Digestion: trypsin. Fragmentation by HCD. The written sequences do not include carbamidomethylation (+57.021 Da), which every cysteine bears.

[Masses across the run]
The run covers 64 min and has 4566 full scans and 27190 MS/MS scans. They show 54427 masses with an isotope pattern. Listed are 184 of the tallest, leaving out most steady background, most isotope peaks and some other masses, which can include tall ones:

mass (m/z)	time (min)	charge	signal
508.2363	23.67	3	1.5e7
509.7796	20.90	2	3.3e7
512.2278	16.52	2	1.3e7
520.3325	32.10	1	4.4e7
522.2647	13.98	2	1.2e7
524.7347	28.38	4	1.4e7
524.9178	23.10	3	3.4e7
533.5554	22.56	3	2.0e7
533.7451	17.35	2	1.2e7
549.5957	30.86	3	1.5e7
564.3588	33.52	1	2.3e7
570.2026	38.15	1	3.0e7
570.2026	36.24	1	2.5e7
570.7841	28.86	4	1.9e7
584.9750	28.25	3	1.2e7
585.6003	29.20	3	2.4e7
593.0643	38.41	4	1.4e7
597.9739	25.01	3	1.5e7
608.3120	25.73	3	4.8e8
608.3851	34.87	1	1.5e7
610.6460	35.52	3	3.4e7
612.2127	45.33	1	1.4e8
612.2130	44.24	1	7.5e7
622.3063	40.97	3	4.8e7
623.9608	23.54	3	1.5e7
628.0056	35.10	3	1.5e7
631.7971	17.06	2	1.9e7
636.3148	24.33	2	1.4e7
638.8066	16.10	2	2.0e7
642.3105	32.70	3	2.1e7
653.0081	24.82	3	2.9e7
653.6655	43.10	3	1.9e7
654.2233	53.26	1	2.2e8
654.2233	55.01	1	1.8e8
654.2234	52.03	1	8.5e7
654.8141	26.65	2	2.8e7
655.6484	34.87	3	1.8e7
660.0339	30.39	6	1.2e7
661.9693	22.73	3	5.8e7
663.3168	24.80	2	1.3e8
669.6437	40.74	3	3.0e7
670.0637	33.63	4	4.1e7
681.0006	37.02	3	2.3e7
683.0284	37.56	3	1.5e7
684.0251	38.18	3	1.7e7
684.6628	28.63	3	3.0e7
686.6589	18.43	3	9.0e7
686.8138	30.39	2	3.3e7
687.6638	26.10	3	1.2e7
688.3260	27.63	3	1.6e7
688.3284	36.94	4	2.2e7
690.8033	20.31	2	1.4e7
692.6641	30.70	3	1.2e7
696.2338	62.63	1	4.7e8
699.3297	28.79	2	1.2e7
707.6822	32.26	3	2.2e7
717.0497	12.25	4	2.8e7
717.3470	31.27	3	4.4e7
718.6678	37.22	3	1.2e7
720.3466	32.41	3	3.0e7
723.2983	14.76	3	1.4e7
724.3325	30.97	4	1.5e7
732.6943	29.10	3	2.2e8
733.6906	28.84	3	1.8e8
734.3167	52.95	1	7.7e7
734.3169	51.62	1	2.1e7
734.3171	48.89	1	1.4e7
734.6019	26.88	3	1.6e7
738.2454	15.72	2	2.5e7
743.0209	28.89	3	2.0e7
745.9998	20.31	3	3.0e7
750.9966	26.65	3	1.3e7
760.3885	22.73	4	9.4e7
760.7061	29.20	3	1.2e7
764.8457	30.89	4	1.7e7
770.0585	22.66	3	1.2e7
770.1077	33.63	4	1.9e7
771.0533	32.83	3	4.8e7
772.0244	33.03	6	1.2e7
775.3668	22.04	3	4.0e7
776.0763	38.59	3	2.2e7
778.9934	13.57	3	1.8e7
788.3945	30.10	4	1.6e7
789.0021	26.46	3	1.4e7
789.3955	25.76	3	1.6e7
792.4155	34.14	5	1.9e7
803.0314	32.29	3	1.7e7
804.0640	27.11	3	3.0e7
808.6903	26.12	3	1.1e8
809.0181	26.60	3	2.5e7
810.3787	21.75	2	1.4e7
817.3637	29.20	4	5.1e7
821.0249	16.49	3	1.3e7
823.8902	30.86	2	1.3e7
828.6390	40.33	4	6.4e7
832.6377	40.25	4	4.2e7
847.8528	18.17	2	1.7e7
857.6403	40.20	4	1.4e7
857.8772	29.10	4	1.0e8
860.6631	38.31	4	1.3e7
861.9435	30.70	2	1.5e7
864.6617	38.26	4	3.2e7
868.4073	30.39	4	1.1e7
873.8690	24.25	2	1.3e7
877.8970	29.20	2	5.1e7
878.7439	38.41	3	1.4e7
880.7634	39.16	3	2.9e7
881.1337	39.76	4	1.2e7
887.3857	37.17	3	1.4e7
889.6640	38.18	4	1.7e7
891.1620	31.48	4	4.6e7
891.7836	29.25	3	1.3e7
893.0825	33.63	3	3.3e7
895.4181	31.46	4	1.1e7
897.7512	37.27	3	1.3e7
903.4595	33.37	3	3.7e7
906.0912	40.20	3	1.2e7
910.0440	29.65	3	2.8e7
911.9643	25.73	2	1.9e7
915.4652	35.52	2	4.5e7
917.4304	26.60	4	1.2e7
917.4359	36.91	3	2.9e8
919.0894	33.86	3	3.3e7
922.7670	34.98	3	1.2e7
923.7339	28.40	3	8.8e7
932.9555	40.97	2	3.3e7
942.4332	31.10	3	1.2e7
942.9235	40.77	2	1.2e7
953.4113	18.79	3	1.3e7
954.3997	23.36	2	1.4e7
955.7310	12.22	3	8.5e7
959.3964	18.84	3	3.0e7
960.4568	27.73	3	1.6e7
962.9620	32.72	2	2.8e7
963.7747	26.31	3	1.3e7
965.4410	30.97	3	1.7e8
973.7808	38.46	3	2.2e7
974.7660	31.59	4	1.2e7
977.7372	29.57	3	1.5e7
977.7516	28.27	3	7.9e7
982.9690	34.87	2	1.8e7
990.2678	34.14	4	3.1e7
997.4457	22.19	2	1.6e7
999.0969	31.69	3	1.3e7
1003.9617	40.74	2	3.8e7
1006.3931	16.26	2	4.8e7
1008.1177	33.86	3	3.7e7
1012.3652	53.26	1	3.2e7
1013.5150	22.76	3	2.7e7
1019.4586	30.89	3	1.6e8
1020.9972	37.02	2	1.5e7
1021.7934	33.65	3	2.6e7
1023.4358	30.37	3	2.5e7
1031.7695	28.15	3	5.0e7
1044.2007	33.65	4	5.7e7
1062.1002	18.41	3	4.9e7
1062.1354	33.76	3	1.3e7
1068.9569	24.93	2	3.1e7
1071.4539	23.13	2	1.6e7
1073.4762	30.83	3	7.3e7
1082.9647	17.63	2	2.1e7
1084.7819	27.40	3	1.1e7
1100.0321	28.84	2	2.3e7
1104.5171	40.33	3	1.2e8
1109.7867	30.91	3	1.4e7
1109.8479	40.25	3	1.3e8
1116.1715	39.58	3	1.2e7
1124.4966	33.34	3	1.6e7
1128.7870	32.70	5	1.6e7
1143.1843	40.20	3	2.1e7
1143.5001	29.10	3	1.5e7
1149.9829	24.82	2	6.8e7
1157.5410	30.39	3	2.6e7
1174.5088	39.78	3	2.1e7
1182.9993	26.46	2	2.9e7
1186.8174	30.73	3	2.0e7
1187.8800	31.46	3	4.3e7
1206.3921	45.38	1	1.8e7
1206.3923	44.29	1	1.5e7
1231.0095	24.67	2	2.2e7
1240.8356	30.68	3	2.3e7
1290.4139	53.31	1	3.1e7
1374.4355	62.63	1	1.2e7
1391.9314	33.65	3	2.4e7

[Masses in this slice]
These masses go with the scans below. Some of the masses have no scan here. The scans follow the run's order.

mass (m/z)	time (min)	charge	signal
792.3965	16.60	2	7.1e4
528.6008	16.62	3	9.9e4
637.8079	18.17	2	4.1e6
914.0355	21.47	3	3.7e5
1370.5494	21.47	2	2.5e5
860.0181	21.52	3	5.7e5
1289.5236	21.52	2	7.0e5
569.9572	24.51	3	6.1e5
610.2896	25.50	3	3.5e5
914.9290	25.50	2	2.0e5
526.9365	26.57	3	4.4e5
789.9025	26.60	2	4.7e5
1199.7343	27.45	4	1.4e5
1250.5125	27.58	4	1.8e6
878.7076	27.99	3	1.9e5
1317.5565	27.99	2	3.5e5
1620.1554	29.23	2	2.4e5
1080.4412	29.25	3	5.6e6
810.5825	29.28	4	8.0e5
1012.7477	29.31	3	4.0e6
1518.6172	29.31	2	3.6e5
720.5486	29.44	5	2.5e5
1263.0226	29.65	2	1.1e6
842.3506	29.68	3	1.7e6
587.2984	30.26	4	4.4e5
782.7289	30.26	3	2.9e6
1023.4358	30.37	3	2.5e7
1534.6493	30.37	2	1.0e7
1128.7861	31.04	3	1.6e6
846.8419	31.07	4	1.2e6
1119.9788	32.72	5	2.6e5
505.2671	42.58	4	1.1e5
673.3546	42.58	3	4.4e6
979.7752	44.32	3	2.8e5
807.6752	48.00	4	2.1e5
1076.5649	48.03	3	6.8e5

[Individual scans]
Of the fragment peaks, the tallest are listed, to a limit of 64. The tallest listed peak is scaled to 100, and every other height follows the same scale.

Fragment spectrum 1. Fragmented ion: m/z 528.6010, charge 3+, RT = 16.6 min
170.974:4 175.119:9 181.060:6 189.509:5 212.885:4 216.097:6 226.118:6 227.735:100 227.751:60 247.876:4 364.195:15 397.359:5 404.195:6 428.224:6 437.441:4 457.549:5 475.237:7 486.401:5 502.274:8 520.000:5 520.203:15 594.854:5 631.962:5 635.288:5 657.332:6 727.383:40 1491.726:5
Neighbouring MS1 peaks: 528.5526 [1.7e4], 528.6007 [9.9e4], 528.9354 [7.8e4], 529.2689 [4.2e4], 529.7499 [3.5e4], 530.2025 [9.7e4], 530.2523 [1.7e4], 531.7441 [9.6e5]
Assignment: AAQSGVSQQPQAQQR (prob. 0.90)
Identified fragments:
727.383 → y6
364.195 → y6 2+
175.119 → y1
502.274 → y4
657.332 → y12 2+
428.224 → y7 2+

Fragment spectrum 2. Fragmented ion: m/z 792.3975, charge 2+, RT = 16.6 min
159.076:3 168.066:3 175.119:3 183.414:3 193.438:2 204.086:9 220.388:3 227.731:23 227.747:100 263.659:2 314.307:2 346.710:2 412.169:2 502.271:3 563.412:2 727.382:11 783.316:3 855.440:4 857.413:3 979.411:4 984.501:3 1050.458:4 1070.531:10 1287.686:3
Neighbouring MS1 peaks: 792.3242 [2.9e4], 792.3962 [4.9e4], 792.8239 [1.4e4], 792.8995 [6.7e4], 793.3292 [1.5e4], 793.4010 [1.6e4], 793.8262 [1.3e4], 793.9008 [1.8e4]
Same neutral mass as scan 1, in a different charge state and at about the same time. Recurring here: scan 1's y1, y4 and y6.
Assignment: AAQSGVSQQPQAQQR (prob. 0.90)
Identified fragments:
727.382 → y6
1070.531 → y9
855.440 → y7
857.413 → b9
175.119 → y1
502.271 → y4

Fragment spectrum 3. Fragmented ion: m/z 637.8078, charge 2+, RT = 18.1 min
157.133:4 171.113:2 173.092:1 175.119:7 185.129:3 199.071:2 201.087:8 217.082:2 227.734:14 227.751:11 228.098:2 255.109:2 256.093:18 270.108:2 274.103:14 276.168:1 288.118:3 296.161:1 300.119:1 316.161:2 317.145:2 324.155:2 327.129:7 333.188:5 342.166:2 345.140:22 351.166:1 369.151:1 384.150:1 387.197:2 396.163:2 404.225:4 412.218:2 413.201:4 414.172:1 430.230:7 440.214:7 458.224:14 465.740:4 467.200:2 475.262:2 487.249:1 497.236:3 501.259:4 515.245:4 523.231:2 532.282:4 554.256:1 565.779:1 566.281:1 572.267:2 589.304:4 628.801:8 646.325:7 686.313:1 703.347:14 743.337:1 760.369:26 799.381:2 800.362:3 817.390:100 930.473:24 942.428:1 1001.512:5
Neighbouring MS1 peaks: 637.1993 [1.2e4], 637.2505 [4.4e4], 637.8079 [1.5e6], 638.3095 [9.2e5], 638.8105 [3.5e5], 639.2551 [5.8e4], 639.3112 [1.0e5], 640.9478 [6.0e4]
Assignment: GSEALGGGGGGAAGTR (prob. 0.99)
Identified fragments:
817.390 → y11
760.369 → y10
930.473 → y12
345.140 → b4
256.093 → b3-H2O
274.103 → b3
458.224 → b5
703.347 → y9
628.801 → precursor-H2O 2+
201.087 → int EA
327.129 → b4-H2O
646.325 → y8
440.214 → b5-H2O
175.119 → y1
430.230 → a5
1001.512 → y13
333.188 → y3
515.245 → b6
589.304 → y7
465.740 → y12 2+
532.282 → y6
157.133 → int AL-CO
404.225 → y4
501.259 → y13 2+
288.118 → int SEA
185.129 → int AL
497.236 → b6-H2O
317.145 → a4
199.071 → int SE-H2O
572.267 → b7
270.108 → int SEA-H2O
475.262 → y5
217.082 → int SE
799.381 → y11-H2O
387.197 → y4-NH3
171.113 → int LG
316.161 → y3-NH3
743.337 → b10
566.281 → y14 2+ 13C
554.256 → b7-H2O
942.428 → b13
276.168 → y2
565.779 → y14 2+
487.249 → a6
686.313 → b9
173.092 → int EA-CO

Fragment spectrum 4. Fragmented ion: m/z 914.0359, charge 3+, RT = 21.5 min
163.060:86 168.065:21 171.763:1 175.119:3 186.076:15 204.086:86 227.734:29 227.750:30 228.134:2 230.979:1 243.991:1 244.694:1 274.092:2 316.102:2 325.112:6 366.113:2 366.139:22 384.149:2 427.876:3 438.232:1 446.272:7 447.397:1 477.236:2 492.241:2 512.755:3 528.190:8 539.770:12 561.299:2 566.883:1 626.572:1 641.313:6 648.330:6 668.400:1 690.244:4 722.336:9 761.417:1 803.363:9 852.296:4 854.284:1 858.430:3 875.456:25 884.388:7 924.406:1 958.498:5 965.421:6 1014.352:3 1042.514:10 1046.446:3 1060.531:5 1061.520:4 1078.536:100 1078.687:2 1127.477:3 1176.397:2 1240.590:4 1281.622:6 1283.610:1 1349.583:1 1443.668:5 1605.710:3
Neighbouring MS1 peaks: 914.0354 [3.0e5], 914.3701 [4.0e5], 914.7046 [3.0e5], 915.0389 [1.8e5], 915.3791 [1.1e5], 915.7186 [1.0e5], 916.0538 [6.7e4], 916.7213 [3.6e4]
Assignment: N(+1864.63)LSDSLAR (prob. 0.90)
Identified fragments:
1078.536 → Y1
204.086 → HexNAc
875.456 → Y0
366.139 → HexHexNAc
168.065 → HexNAc-2H2O
186.076 → HexNAc-H2O
539.770 → Y1 2+
722.336 → Y3 2+
803.363 → Y4 2+
528.190 → Hex2HexNAc
446.272 → y4
884.388 → Y5 2+
648.330 → y6
641.313 → Y2 2+
1281.622 → Y2
1443.668 → Y3
427.876 → Y2 3+
175.119 → y1
1605.710 → Y4
561.299 → y5
228.134 → b2
438.232 → Y0 2+
761.417 → y7

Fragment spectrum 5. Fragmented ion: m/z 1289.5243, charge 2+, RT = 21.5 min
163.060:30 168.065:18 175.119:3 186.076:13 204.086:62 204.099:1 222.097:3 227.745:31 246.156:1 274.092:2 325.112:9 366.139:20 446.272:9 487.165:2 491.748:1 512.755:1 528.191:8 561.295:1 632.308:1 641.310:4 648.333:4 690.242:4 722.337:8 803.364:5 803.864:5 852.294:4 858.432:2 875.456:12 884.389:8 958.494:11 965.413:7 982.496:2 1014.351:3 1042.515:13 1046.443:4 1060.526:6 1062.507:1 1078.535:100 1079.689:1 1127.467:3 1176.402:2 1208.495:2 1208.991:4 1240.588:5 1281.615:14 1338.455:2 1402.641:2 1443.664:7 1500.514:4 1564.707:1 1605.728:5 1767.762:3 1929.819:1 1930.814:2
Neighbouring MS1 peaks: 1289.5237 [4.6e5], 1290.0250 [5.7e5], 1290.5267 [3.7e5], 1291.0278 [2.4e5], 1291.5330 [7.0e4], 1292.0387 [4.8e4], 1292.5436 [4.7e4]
Assignment: N(+1702.58)LSDSLAR (prob. 0.90)
Identified fragments:
1078.535 → Y1
204.086 → HexNAc
366.139 → HexHexNAc
168.065 → HexNAc-2H2O
1281.615 → Y2
186.076 → HexNAc-H2O
875.456 → Y0
446.272 → y4
722.337 → Y3 2+
884.389 → Y5 2+
528.191 → Hex2HexNAc
1443.664 → Y3
803.864 → Y4 2+ 13C
803.364 → Y4 2+
1605.728 → Y4
648.333 → y6
641.310 → Y2 2+
175.119 → y1
1767.762 → Y5
561.295 → y5
246.156 → y2

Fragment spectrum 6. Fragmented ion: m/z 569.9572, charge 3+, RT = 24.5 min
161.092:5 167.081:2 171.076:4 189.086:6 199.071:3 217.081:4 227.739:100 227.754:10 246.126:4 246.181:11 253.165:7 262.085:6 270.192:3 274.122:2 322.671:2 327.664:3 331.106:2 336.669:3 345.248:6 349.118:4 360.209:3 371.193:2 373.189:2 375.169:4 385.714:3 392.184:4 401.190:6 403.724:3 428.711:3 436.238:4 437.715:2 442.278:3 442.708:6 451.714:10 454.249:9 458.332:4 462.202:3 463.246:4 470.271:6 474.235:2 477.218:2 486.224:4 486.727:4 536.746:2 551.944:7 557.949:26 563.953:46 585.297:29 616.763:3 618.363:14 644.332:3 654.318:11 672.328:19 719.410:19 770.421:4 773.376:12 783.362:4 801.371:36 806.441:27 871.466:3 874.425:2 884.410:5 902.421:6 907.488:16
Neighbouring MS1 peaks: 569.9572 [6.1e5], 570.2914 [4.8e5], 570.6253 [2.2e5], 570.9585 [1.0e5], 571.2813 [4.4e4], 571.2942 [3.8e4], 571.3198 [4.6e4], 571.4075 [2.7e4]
Assignment: IRAEDSETSTCIVVK (prob. 0.99)
Identified fragments:
563.953 → precursor-H2O 3+
801.371 → b7
585.297 → b5
806.441 → y7
719.410 → y6
672.328 → b6
907.488 → y8
618.363 → y5
773.376 → a7
654.318 → b6-H2O
246.181 → y2
451.714 → b8 2+
454.249 → y8 2+
253.165 → b2-NH3
345.248 → y3
442.708 → b8-H2O 2+
470.271 → b4
189.086 → int TS
262.085 → int TC
902.421 → b8
401.190 → b7 2+
884.410 → b8-H2O
161.092 → int TS-CO
246.126 → int CI-CO
392.184 → b7-H2O 2+
458.332 → y4
171.076 → int TS-H2O
217.081 → int SE
375.169 → int TCI
486.727 → b9-H2O 2+ 13C
486.224 → b9-H2O 2+
783.362 → b7-H2O
349.118 → int STC
360.209 → y6 2+
336.669 → b6 2+
199.071 → int SE-H2O
270.192 → b2
442.278 → a4
644.332 → a6
462.202 → int STCI
327.664 → b6-H2O 2+
403.724 → y7 2+
616.763 → b11-H2O 2+
874.425 → a8
373.189 → int CIV
331.106 → int STC-H2O
474.235 → int TCIV
274.122 → int CI
536.746 → b10-H2O 2+

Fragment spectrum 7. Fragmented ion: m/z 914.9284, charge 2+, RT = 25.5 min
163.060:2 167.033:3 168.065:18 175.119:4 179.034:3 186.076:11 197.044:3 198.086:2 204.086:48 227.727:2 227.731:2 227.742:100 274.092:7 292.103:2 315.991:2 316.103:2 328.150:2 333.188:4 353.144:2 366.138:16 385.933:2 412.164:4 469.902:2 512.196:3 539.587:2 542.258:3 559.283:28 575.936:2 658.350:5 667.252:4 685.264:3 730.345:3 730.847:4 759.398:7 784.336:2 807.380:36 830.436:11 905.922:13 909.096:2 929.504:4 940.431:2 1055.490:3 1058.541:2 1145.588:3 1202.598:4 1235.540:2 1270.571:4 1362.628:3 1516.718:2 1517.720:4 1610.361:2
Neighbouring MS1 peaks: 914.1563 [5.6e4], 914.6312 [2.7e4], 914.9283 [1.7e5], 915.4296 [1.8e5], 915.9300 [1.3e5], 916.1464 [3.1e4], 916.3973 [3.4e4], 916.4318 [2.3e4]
Assignment: QSPGPCGSEVATVPETGR (prob. 0.99)
Identified fragments:
807.380 → y16 2+
559.283 → y5
905.922 → precursor-H2O 2+
830.436 → y8
759.398 → y7
658.350 → y6
929.504 → y9
730.847 → y14 2+ 13C
1202.598 → y12
333.188 → y3
412.164 → int PGPC
175.119 → y1
667.252 → b7-NH3
1270.571 → b13
542.258 → y5-NH3
1145.588 → y11
1362.628 → y13
730.345 → y14 2+
198.086 → b2-H2O
1058.541 → y10
353.144 → b4-NH3
328.150 → int PET

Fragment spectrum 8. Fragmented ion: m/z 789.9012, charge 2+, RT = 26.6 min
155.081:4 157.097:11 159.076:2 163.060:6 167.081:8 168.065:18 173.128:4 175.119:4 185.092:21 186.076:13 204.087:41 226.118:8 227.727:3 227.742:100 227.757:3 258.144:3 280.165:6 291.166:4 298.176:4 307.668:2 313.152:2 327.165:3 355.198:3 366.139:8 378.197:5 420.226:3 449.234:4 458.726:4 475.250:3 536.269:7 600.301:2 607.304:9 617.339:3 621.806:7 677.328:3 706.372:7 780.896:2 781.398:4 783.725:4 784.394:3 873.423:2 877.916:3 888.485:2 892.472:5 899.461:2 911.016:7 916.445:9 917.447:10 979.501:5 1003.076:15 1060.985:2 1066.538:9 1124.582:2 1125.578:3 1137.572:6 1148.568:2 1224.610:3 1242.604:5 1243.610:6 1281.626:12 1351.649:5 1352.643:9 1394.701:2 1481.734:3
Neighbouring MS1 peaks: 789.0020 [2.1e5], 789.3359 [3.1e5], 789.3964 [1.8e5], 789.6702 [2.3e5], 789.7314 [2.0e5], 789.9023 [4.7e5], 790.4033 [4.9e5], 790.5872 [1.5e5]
Assignment: PSIGSASSSVVASASGSK (prob. 0.99)
Identified fragments:
185.092 → b2
1281.626 → y15
157.097 → a2
1066.538 → y12
607.304 → y7
167.081 → b2-H2O
536.269 → y6
706.372 → y8
1137.572 → y13
280.165 → b3-H2O
892.472 → y10
378.197 → y4
979.501 → y11
291.166 → y3
449.234 → y5
781.398 → precursor-NH3 2+
298.176 → b3
1224.610 → y14
258.144 → int SIG
355.198 → b4
1481.734 → y17
780.896 → precursor-H2O 2+
1394.701 → y16
600.301 → b7
873.423 → b10

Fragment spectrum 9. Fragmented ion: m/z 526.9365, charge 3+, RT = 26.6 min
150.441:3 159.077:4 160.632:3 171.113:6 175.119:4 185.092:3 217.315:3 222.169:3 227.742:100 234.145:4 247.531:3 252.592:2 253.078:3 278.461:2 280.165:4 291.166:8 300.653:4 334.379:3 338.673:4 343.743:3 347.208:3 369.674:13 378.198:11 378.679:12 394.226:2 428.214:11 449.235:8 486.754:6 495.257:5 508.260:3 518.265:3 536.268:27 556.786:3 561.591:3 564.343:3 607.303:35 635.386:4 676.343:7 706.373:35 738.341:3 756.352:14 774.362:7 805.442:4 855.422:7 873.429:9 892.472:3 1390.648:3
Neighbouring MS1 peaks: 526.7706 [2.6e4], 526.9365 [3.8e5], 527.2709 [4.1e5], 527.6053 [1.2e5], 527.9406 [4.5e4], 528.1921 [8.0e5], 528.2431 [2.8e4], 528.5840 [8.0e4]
The same neutral mass as scan 8, in a different charge state and at about the same time. Shared peaks include that scan's b10, y3, y4, y5, y6, y7, y8 and y10.
Assignment: PSIGSASSSVVASASGSK (prob. 0.99)
Identified fragments:
607.303 → y7
706.373 → y8
536.268 → y6
756.352 → b9-H2O
378.198 → y4
873.429 → b10
291.166 → y3
449.235 → y5
855.422 → b10-H2O
774.362 → b9
171.113 → int IG
495.257 → b6-H2O
234.145 → y2
159.077 → int SA
280.165 → b3-H2O
805.442 → y9
185.092 → b2
892.472 → y10

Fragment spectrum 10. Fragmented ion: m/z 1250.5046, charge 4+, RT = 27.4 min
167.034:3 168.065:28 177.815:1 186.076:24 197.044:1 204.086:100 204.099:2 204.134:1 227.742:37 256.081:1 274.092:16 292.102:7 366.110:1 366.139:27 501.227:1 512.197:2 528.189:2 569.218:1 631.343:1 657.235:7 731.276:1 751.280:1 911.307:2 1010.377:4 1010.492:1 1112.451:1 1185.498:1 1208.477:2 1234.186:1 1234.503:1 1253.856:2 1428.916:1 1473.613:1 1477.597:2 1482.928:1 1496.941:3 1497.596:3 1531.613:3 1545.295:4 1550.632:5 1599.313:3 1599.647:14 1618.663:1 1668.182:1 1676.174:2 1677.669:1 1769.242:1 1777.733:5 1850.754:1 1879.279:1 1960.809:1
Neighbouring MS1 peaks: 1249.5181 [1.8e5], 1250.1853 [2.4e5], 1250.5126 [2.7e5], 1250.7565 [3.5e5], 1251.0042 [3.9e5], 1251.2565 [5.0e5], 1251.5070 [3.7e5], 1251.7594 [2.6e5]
Assignment: MGCQHHCVPTPSGPTCYCNNSFQLQADGK carrying about 1648 Da of N-glycan of unsettled composition (prob. 0.90)
Identified fragments:
204.086 → HexNAc
168.065 → HexNAc-2H2O
366.139 → HexHexNAc
186.076 → HexNAc-H2O
1777.733 → Y1 2+
1010.377 → b8
1208.477 → b10
911.307 → b7
528.189 → Hex2HexNAc
512.197 → HexHexNAcFuc
1185.498 → Y1 3+
1850.754 → Y1+Fuc 2+
204.134 → y2
1234.186 → Y1+Fuc 3+
1879.279 → Y2 2+
501.227 → y5-NH3
751.280 → b6
631.343 → y6

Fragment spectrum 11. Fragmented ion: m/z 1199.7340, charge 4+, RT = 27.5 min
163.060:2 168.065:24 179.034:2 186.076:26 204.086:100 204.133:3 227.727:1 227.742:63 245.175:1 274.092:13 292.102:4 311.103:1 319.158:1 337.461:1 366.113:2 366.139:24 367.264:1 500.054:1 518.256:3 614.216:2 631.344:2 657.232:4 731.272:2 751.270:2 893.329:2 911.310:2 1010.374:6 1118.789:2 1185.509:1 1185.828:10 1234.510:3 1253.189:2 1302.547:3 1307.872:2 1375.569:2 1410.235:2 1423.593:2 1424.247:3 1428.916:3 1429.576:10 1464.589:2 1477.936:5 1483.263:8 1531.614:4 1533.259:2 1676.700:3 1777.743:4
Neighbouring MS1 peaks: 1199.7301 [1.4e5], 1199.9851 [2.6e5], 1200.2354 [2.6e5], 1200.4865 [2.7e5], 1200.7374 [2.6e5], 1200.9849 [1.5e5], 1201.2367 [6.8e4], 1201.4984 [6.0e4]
Assignment: MGCQHHCVPTPSGPTCYCNNSFQLQADGK plus an N-glycan near 1445 Da; its composition is open (prob. 0.90)
Identified fragments:
204.086 → HexNAc
186.076 → HexNAc-H2O
168.065 → HexNAc-2H2O
366.139 → HexHexNAc
1010.374 → b8
1777.743 → Y1 2+
204.133 → y2
518.256 → y5
751.270 → b6
614.216 → b5
1253.189 → Y2 3+
631.344 → y6
911.310 → b7
1185.509 → Y1 3+
319.158 → y3
337.461 → b8 3+

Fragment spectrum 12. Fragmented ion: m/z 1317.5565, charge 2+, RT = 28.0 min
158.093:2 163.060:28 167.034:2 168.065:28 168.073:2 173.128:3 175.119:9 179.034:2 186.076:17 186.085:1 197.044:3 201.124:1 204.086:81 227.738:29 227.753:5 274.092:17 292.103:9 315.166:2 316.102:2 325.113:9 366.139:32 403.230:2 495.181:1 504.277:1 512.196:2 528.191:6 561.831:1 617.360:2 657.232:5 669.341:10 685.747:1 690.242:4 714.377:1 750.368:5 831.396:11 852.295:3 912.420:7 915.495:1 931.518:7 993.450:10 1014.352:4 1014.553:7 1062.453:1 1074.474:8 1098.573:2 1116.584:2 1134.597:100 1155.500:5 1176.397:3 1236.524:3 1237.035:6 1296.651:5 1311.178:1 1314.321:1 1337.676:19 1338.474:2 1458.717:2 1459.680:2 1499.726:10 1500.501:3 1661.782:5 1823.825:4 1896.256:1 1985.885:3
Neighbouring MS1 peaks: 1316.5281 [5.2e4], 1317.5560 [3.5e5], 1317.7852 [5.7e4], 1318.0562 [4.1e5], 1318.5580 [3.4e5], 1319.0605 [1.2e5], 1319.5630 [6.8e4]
Assignment: SINLTLDR plus an N-glycan near 1703 Da; its composition is open (prob. 0.90)
Identified fragments:
1134.597 → Y1
204.086 → HexNAc
366.139 → HexHexNAc
168.065 → HexNAc-2H2O
1337.676 → Y2
186.076 → HexNAc-H2O
831.396 → Y4 2+
669.341 → Y2 2+
1499.726 → Y3
175.119 → y1
912.420 → Y5 2+
931.518 → Y0
528.191 → Hex2HexNAc
1661.782 → Y4
750.368 → Y3 2+
1823.825 → Y5
173.128 → a2
403.230 → y3
315.166 → b3
617.360 → y5
158.093 → y1-NH3
504.277 → y4
201.124 → b2
714.377 → y6-NH3

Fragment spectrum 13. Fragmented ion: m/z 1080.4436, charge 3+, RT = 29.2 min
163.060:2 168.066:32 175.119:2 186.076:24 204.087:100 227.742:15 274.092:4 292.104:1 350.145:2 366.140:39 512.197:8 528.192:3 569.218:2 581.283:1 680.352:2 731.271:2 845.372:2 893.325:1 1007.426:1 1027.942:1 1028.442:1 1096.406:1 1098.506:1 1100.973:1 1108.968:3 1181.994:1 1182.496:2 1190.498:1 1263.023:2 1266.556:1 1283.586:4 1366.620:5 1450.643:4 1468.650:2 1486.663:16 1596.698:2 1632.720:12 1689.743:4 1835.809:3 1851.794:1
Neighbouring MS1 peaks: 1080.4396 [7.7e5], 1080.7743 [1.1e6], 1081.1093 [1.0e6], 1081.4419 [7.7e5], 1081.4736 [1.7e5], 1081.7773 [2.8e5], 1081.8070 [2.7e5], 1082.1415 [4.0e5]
Assignment: NATGMEVGWYR, glycosylated (about 1956 Da of glycan, composition uncertain) (prob. 0.90)
Identified fragments:
204.087 → HexNAc
366.140 → HexHexNAc
168.066 → HexNAc-2H2O
186.076 → HexNAc-H2O
1486.663 → Y1
1632.720 → Y1+Fuc
512.197 → HexHexNAcFuc
1283.586 → Y0
1689.743 → Y2
1835.809 → Y2+Fuc
528.192 → Hex2HexNAc
175.119 → y1
680.352 → y5
845.372 → Y2 2+
1851.794 → Y3
581.283 → y4
1098.506 → y9
1007.426 → Y4 2+

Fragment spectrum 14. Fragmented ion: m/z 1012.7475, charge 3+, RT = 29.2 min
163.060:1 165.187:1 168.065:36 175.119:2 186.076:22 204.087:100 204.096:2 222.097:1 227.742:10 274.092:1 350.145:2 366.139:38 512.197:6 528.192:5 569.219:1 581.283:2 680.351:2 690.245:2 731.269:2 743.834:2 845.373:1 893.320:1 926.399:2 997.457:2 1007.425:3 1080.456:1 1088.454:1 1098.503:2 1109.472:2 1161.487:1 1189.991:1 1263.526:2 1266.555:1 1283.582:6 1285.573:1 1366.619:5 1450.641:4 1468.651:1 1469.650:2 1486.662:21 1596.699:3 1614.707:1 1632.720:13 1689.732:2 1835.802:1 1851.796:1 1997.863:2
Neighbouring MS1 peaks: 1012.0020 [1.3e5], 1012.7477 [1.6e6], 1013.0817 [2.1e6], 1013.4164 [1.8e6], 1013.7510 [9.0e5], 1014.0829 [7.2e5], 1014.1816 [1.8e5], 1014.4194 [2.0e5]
Assignment: NATGMEVGWYR, glycosylated (about 1753 Da of glycan, composition uncertain) (prob. 0.90)
Identified fragments:
204.087 → HexNAc
366.139 → HexHexNAc
168.065 → HexNAc-2H2O
186.076 → HexNAc-H2O
1486.662 → Y1
1632.720 → Y1+Fuc
1283.582 → Y0
512.197 → HexHexNAcFuc
528.192 → Hex2HexNAc
1007.425 → Y4 2+
1689.732 → Y2
680.351 → y5
926.399 → Y3 2+
175.119 → y1
997.457 → y8
743.834 → Y1 2+
1109.472 → b10
1098.503 → y9
581.283 → y4
845.373 → Y2 2+
1851.796 → Y3
1088.454 → Y5 2+
1835.802 → Y2+Fuc

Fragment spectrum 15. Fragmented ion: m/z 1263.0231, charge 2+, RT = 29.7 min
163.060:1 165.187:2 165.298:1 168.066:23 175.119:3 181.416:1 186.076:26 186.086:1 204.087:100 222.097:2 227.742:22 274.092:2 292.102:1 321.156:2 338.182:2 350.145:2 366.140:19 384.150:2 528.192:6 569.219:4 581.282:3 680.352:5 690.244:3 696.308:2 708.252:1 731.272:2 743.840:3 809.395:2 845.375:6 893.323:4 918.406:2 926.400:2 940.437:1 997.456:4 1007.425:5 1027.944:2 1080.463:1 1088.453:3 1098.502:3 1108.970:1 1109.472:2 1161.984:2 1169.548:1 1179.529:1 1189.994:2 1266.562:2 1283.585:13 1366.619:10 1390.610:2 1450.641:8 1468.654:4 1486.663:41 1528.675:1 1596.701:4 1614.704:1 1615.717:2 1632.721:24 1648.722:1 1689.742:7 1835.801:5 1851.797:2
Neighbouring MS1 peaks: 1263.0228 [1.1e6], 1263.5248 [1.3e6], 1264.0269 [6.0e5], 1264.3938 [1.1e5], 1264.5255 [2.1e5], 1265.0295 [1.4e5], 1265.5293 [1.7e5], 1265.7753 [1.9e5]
Assignment: NATGMEVGWYR, glycosylated (about 1241 Da of glycan, composition uncertain) (prob. 0.90)
Identified fragments:
204.087 → HexNAc
1486.663 → Y1
186.076 → HexNAc-H2O
1632.721 → Y1+Fuc
168.066 → HexNAc-2H2O
366.140 → HexHexNAc
1283.585 → Y0
1689.742 → Y2
528.192 → Hex2HexNAc
845.375 → Y2 2+
680.352 → y5
1007.425 → Y4 2+
1835.801 → Y2+Fuc
997.456 → y8
1098.502 → y9
175.119 → y1
581.282 → y4
1088.453 → Y5 2+
743.840 → Y1 2+
926.400 → Y3 2+
809.395 → y6
1109.472 → b10
918.406 → Y2+Fuc 2+
338.182 → y2
1851.797 → Y3
321.156 → y2-NH3
1169.548 → y10
186.086 → b2
940.437 → y7

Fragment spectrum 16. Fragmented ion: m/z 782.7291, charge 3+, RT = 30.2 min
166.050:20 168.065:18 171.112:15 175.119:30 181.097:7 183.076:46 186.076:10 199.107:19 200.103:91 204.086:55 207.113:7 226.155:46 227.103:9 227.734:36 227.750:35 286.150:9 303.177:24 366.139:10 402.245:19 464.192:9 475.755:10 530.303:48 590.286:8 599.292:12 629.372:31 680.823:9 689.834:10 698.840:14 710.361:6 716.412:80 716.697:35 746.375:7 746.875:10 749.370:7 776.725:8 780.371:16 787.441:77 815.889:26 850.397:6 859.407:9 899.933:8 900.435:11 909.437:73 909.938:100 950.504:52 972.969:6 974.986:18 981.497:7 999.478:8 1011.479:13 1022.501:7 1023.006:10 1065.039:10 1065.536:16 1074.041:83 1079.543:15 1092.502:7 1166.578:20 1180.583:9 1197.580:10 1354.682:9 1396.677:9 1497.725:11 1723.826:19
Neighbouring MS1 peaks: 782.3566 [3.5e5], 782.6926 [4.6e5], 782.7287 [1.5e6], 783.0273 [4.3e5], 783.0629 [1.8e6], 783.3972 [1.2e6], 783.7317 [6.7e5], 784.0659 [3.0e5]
Assignment: AQPTPKPEPSFSEYASVQVQR (prob. 0.99)
Identified fragments:
200.103 → b2
1074.041 → y19 2+
787.441 → y7
950.504 → y8
530.303 → y4
183.076 → b2-NH3
226.155 → int PK
629.372 → y5
175.119 → y1
815.889 → b15 2+
303.177 → y2
1166.578 → y10
402.245 → y3
1723.826 → y15
199.107 → int PT
974.986 → y17 2+
780.371 → b14 2+
1065.536 → y19-NH3 2+
171.112 → int PT-CO
1079.543 → y9
698.840 → b13 2+
900.435 → b17-NH3 2+
1497.725 → y13
1065.039 → y19-H2O 2+
689.834 → b13-H2O 2+
1023.006 → b19 2+ 13C
475.755 → y8 2+
1396.677 → b13
227.103 → int PE
859.407 → b16 2+
286.150 → y2-NH3
899.933 → b17-H2O 2+
776.725 → precursor-H2O 3+
181.097 → int PT-H2O
1022.501 → b19 2+
749.370 → y13 2+
972.969 → b18 2+
850.397 → b16-H2O 2+

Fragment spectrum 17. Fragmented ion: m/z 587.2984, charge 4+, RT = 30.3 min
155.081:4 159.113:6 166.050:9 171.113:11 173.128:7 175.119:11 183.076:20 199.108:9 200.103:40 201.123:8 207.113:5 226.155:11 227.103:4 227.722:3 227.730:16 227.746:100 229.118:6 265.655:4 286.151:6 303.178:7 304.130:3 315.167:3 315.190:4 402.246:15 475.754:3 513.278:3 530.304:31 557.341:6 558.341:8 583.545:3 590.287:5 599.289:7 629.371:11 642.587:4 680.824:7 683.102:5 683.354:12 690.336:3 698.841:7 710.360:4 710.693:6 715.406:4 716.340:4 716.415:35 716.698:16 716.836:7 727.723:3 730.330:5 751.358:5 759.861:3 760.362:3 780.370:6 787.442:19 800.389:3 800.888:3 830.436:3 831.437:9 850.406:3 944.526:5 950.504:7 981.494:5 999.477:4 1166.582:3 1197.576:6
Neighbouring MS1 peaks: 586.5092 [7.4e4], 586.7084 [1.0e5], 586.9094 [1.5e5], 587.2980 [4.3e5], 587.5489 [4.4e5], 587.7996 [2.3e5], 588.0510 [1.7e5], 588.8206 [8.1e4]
The same neutral mass as scan 16, at another charge and at about the same time. Recurring here: that scan's y2, y3, y4, y5, y7, y8, y8 2+ and y10.
Assignment: AQPTPKPEPSFSEYASVQVQR (prob. 0.99)
Identified fragments:
200.103 → b2
530.304 → y4
183.076 → b2-NH3
787.442 → y7
402.246 → y3
629.371 → y5
175.119 → y1
226.155 → int PK
171.113 → int PT-CO
831.437 → b8-H2O
199.108 → int PT
303.178 → y2
950.504 → y8
698.841 → b13 2+
780.370 → b14 2+
286.151 → y2-NH3
227.103 → int PE
315.190 → y5 2+
265.655 → y4 2+
1166.582 → y10
513.278 → y4-NH3
850.406 → b16-H2O 2+
475.754 → y8 2+
315.167 → int SVQ

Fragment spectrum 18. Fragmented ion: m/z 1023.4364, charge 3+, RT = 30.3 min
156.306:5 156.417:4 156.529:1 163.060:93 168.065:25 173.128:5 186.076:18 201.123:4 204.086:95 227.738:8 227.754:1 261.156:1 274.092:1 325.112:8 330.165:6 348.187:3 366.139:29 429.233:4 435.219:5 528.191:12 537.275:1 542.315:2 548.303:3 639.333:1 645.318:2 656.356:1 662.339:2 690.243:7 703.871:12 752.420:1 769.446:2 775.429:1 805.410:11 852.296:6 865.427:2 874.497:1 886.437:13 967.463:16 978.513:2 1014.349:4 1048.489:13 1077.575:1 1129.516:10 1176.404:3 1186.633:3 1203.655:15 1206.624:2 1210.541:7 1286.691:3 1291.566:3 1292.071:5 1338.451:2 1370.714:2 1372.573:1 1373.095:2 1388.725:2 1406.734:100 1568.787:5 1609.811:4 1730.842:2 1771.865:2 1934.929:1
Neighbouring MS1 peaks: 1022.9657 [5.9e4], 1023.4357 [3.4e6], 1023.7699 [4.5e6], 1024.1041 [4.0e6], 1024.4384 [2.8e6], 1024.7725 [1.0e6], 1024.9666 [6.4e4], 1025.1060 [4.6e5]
Assignment: SLEVLN(+1864.63)LSSNK (prob. 0.90)
Identified fragments:
1406.734 → Y1
204.086 → HexNAc
366.139 → HexHexNAc
168.065 → HexNAc-2H2O
186.076 → HexNAc-H2O
967.463 → Y4 2+
1203.655 → Y0
886.437 → Y3 2+
1048.489 → Y5 2+
703.871 → Y1 2+
528.191 → Hex2HexNAc
805.410 → Y2 2+
330.165 → b3
173.128 → a2
435.219 → y4
201.123 → b2
429.233 → b4
1609.811 → Y2
548.303 → y5
348.187 → y3
769.446 → b7
1771.865 → Y3
662.339 → y6
645.318 → y6-NH3
542.315 → b5
537.275 → Y2 3+
752.420 → b7-NH3
775.429 → y7
261.156 → y2
656.356 → b6
639.333 → b6-NH3
874.497 → y8

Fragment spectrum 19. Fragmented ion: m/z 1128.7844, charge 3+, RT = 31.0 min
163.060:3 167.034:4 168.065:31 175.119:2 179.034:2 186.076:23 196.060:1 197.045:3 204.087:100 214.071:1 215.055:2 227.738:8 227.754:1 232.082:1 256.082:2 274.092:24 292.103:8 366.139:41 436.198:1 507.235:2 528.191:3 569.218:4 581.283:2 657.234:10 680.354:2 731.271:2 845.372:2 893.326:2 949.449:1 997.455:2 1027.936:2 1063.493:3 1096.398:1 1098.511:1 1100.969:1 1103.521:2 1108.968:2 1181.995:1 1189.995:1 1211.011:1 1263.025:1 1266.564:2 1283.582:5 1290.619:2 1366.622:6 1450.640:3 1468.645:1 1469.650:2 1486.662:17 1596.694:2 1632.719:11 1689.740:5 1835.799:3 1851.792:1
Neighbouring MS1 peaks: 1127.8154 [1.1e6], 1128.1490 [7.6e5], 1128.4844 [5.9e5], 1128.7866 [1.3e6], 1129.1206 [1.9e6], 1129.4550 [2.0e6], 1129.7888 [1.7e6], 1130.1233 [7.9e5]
Assignment: N(+2100.76)ATGMEVGWYR (prob. 0.90)
Identified fragments:
204.087 → HexNAc
366.139 → HexHexNAc
168.065 → HexNAc-2H2O
274.092 → NeuAc-H2O
186.076 → HexNAc-H2O
1486.662 → Y1
1632.719 → Y1+Fuc
657.234 → HexHexNAcNeuAc
292.103 → NeuAc
1689.740 → Y2
1283.582 → Y0
1835.799 → Y2+Fuc
528.191 → Hex2HexNAc
175.119 → y1
845.372 → Y2 2+
507.235 → y3-NH3
581.283 → y4
997.455 → y8
680.354 → y5
1851.792 → Y3
1098.511 → y9

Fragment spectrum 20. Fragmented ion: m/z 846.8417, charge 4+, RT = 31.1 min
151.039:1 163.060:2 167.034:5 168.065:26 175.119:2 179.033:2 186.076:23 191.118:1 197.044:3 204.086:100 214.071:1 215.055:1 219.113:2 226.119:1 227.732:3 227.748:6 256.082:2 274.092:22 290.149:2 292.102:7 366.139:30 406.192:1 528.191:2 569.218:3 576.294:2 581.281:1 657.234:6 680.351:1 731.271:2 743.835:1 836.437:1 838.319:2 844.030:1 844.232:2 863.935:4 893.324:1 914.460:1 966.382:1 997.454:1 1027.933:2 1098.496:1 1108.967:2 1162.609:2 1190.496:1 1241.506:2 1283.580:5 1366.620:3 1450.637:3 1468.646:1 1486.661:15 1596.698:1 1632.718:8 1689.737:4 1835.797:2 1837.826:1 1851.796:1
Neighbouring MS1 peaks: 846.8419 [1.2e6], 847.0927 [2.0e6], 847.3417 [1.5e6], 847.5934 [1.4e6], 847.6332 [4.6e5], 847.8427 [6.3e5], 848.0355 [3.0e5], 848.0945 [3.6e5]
Assignment: N(+2100.76)ATGMEVGWYR (prob. 0.90)
Identified fragments:
204.086 → HexNAc
366.139 → HexHexNAc
168.065 → HexNAc-2H2O
186.076 → HexNAc-H2O
274.092 → NeuAc-H2O
1486.661 → Y1
1632.718 → Y1+Fuc
292.102 → NeuAc
657.234 → HexHexNAcNeuAc
1283.580 → Y0
1689.737 → Y2
1835.797 → Y2+Fuc
528.191 → Hex2HexNAc
175.119 → y1
997.454 → y8
581.281 → y4
680.351 → y5
1851.796 → Y3
743.835 → Y1 2+
1098.496 → y9

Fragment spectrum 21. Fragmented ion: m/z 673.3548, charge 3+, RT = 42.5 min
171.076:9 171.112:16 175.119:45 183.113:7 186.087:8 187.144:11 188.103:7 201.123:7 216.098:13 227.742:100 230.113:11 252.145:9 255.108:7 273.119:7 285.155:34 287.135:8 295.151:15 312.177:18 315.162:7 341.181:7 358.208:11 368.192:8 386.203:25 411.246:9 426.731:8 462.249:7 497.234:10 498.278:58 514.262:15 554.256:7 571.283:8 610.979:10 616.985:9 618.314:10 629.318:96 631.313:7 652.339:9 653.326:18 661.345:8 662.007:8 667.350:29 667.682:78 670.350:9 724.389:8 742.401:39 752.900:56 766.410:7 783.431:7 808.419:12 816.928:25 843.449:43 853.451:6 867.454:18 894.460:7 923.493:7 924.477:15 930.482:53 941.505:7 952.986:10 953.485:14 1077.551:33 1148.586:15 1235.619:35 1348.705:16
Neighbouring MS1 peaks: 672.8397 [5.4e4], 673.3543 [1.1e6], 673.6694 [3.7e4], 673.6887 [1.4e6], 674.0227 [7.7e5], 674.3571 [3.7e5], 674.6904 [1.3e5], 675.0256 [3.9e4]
Assignment: LGNTQGVISAFSTIMSVHR (prob. 0.99)
Identified fragments:
629.318 → y5
667.682 → precursor-NH3 3+
498.278 → y4
752.900 → y14 2+
930.482 → y8
175.119 → y1
843.449 → y7
742.401 → y6
1235.619 → y11
285.155 → b3
1077.551 → y9
667.350 → precursor-H2O 3+
386.203 → b4
816.928 → y15 2+
653.326 → b7-NH3
312.177 → y2
867.454 → y16 2+
171.112 → b2
1348.705 → y12
295.151 → y2-NH3
924.477 → y17 2+
514.262 → b5
1148.586 → y10
953.485 → y18 2+ 13C
216.098 → int NT
808.419 → y15-NH3 2+
358.208 → a4
230.113 → int TQ
618.314 → y11 2+
497.234 → b5-NH3
952.986 → y18 2+
411.246 → y3
652.339 → b7-H2O
670.350 → b7
186.087 → int QG
368.192 → b4-H2O
724.389 → y13 2+
571.283 → b6
287.135 → int TQG
766.410 → b8-NH3
188.103 → int NT-CO
273.119 → int GNT
554.256 → b6-NH3
315.162 → y5 2+
941.505 → b10
183.113 → int IS-H2O
923.493 → b10-H2O
255.108 → int GNT-H2O
201.123 → int IS
783.431 → b8

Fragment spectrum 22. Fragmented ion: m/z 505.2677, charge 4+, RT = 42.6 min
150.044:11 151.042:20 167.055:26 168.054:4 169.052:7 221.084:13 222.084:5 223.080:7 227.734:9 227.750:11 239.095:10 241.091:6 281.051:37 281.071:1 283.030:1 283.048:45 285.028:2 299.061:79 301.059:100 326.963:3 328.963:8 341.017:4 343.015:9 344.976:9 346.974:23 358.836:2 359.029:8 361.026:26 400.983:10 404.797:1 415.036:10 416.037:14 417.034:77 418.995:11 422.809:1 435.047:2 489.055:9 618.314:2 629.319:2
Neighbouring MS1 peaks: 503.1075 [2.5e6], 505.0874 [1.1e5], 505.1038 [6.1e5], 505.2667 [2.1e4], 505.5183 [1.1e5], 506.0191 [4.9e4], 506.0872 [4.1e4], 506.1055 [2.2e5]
Assignment: LGNTQGVISAFSTIMSVHR (prob. 0.60); alternatively other (prob. 0.40)
Identified fragments:
629.319 → y5
618.314 → y11 2+

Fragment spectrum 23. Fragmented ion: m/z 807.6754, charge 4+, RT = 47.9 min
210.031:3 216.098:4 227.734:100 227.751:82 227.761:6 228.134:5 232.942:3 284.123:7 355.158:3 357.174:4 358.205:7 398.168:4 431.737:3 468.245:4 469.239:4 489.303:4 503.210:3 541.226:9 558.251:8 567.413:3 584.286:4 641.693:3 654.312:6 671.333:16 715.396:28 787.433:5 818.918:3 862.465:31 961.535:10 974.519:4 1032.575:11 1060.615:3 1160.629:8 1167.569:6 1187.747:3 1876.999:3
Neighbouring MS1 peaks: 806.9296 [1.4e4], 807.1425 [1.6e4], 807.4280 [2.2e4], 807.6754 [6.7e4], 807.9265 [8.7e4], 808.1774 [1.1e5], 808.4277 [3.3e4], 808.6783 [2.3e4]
Assignment: QDSNLIGPEGGVLSSTVVSQVQAVFPEGALTK (prob. 0.90)
Identified fragments:
862.465 → y8
715.396 → y7
671.333 → b6
1032.575 → y10
961.535 → y9
541.226 → b5-NH3
558.251 → b5
1160.629 → y11
358.205 → y7 2+
284.123 → int GPE
1167.569 → b12
654.312 → b6-NH3
787.433 → y15 2+
216.098 → a2
974.519 → y19 2+
489.303 → y5
468.245 → int PEGAL
355.158 → int PEGA
431.737 → y8 2+

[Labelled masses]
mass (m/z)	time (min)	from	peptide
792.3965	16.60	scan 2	AAQSGVSQQPQAQQR
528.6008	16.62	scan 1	AAQSGVSQQPQAQQR
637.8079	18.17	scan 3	GSEALGGGGGGAAGTR
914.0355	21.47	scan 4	N(+1864.63)LSDSLAR
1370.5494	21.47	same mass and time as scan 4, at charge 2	N(+1864.63)LSDSLAR
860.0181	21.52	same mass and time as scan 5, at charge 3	N(+1702.58)LSDSLAR
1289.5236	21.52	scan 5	N(+1702.58)LSDSLAR
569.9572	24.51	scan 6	IRAEDSETSTCIVVK
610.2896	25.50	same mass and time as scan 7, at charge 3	QSPGPCGSEVATVPETGR
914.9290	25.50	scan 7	QSPGPCGSEVATVPETGR
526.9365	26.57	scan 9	PSIGSASSSVVASASGSK
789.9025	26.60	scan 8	PSIGSASSSVVASASGSK
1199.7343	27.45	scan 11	MGCQHHCVPTPSGPTCYCNNSFQLQADGK with an N-glycan of about 1445 Da, composition not settled
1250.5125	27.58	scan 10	MGCQHHCVPTPSGPTCYCNNSFQLQADGK, glycosylated (about 1648 Da of glycan, composition uncertain)
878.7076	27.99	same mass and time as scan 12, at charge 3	SINLTLDR, glycosylated (about 1703 Da of glycan, composition uncertain)
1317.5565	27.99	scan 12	SINLTLDR carrying about 1703 Da of N-glycan of unsettled composition
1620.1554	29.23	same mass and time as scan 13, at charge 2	NATGMEVGWYR carrying about 1956 Da of N-glycan of unsettled composition
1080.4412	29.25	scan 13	NATGMEVGWYR with an N-glycan of about 1956 Da, composition not settled
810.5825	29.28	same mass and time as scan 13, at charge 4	NATGMEVGWYR carrying about 1956 Da of N-glycan of unsettled composition
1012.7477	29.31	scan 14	NATGMEVGWYR plus an N-glycan near 1753 Da; its composition is open
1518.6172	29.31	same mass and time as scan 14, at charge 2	NATGMEVGWYR plus an N-glycan near 1753 Da; its composition is open
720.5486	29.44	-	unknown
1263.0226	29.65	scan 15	NATGMEVGWYR carrying about 1241 Da of N-glycan of unsettled composition
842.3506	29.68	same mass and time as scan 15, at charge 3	NATGMEVGWYR, glycosylated (about 1241 Da of glycan, composition uncertain)
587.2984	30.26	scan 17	AQPTPKPEPSFSEYASVQVQR
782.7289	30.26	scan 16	AQPTPKPEPSFSEYASVQVQR
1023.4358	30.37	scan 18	SLEVLN(+1864.63)LSSNK
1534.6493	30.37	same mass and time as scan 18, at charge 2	SLEVLN(+1864.63)LSSNK
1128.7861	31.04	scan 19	N(+2100.76)ATGMEVGWYR
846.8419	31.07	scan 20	N(+2100.76)ATGMEVGWYR
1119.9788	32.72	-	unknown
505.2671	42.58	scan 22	LGNTQGVISAFSTIMSVHR (uncertain)
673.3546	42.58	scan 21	LGNTQGVISAFSTIMSVHR
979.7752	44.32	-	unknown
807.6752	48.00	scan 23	QDSNLIGPEGGVLSSTVVSQVQAVFPEGALTK
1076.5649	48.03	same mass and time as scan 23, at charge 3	QDSNLIGPEGGVLSSTVVSQVQAVFPEGALTK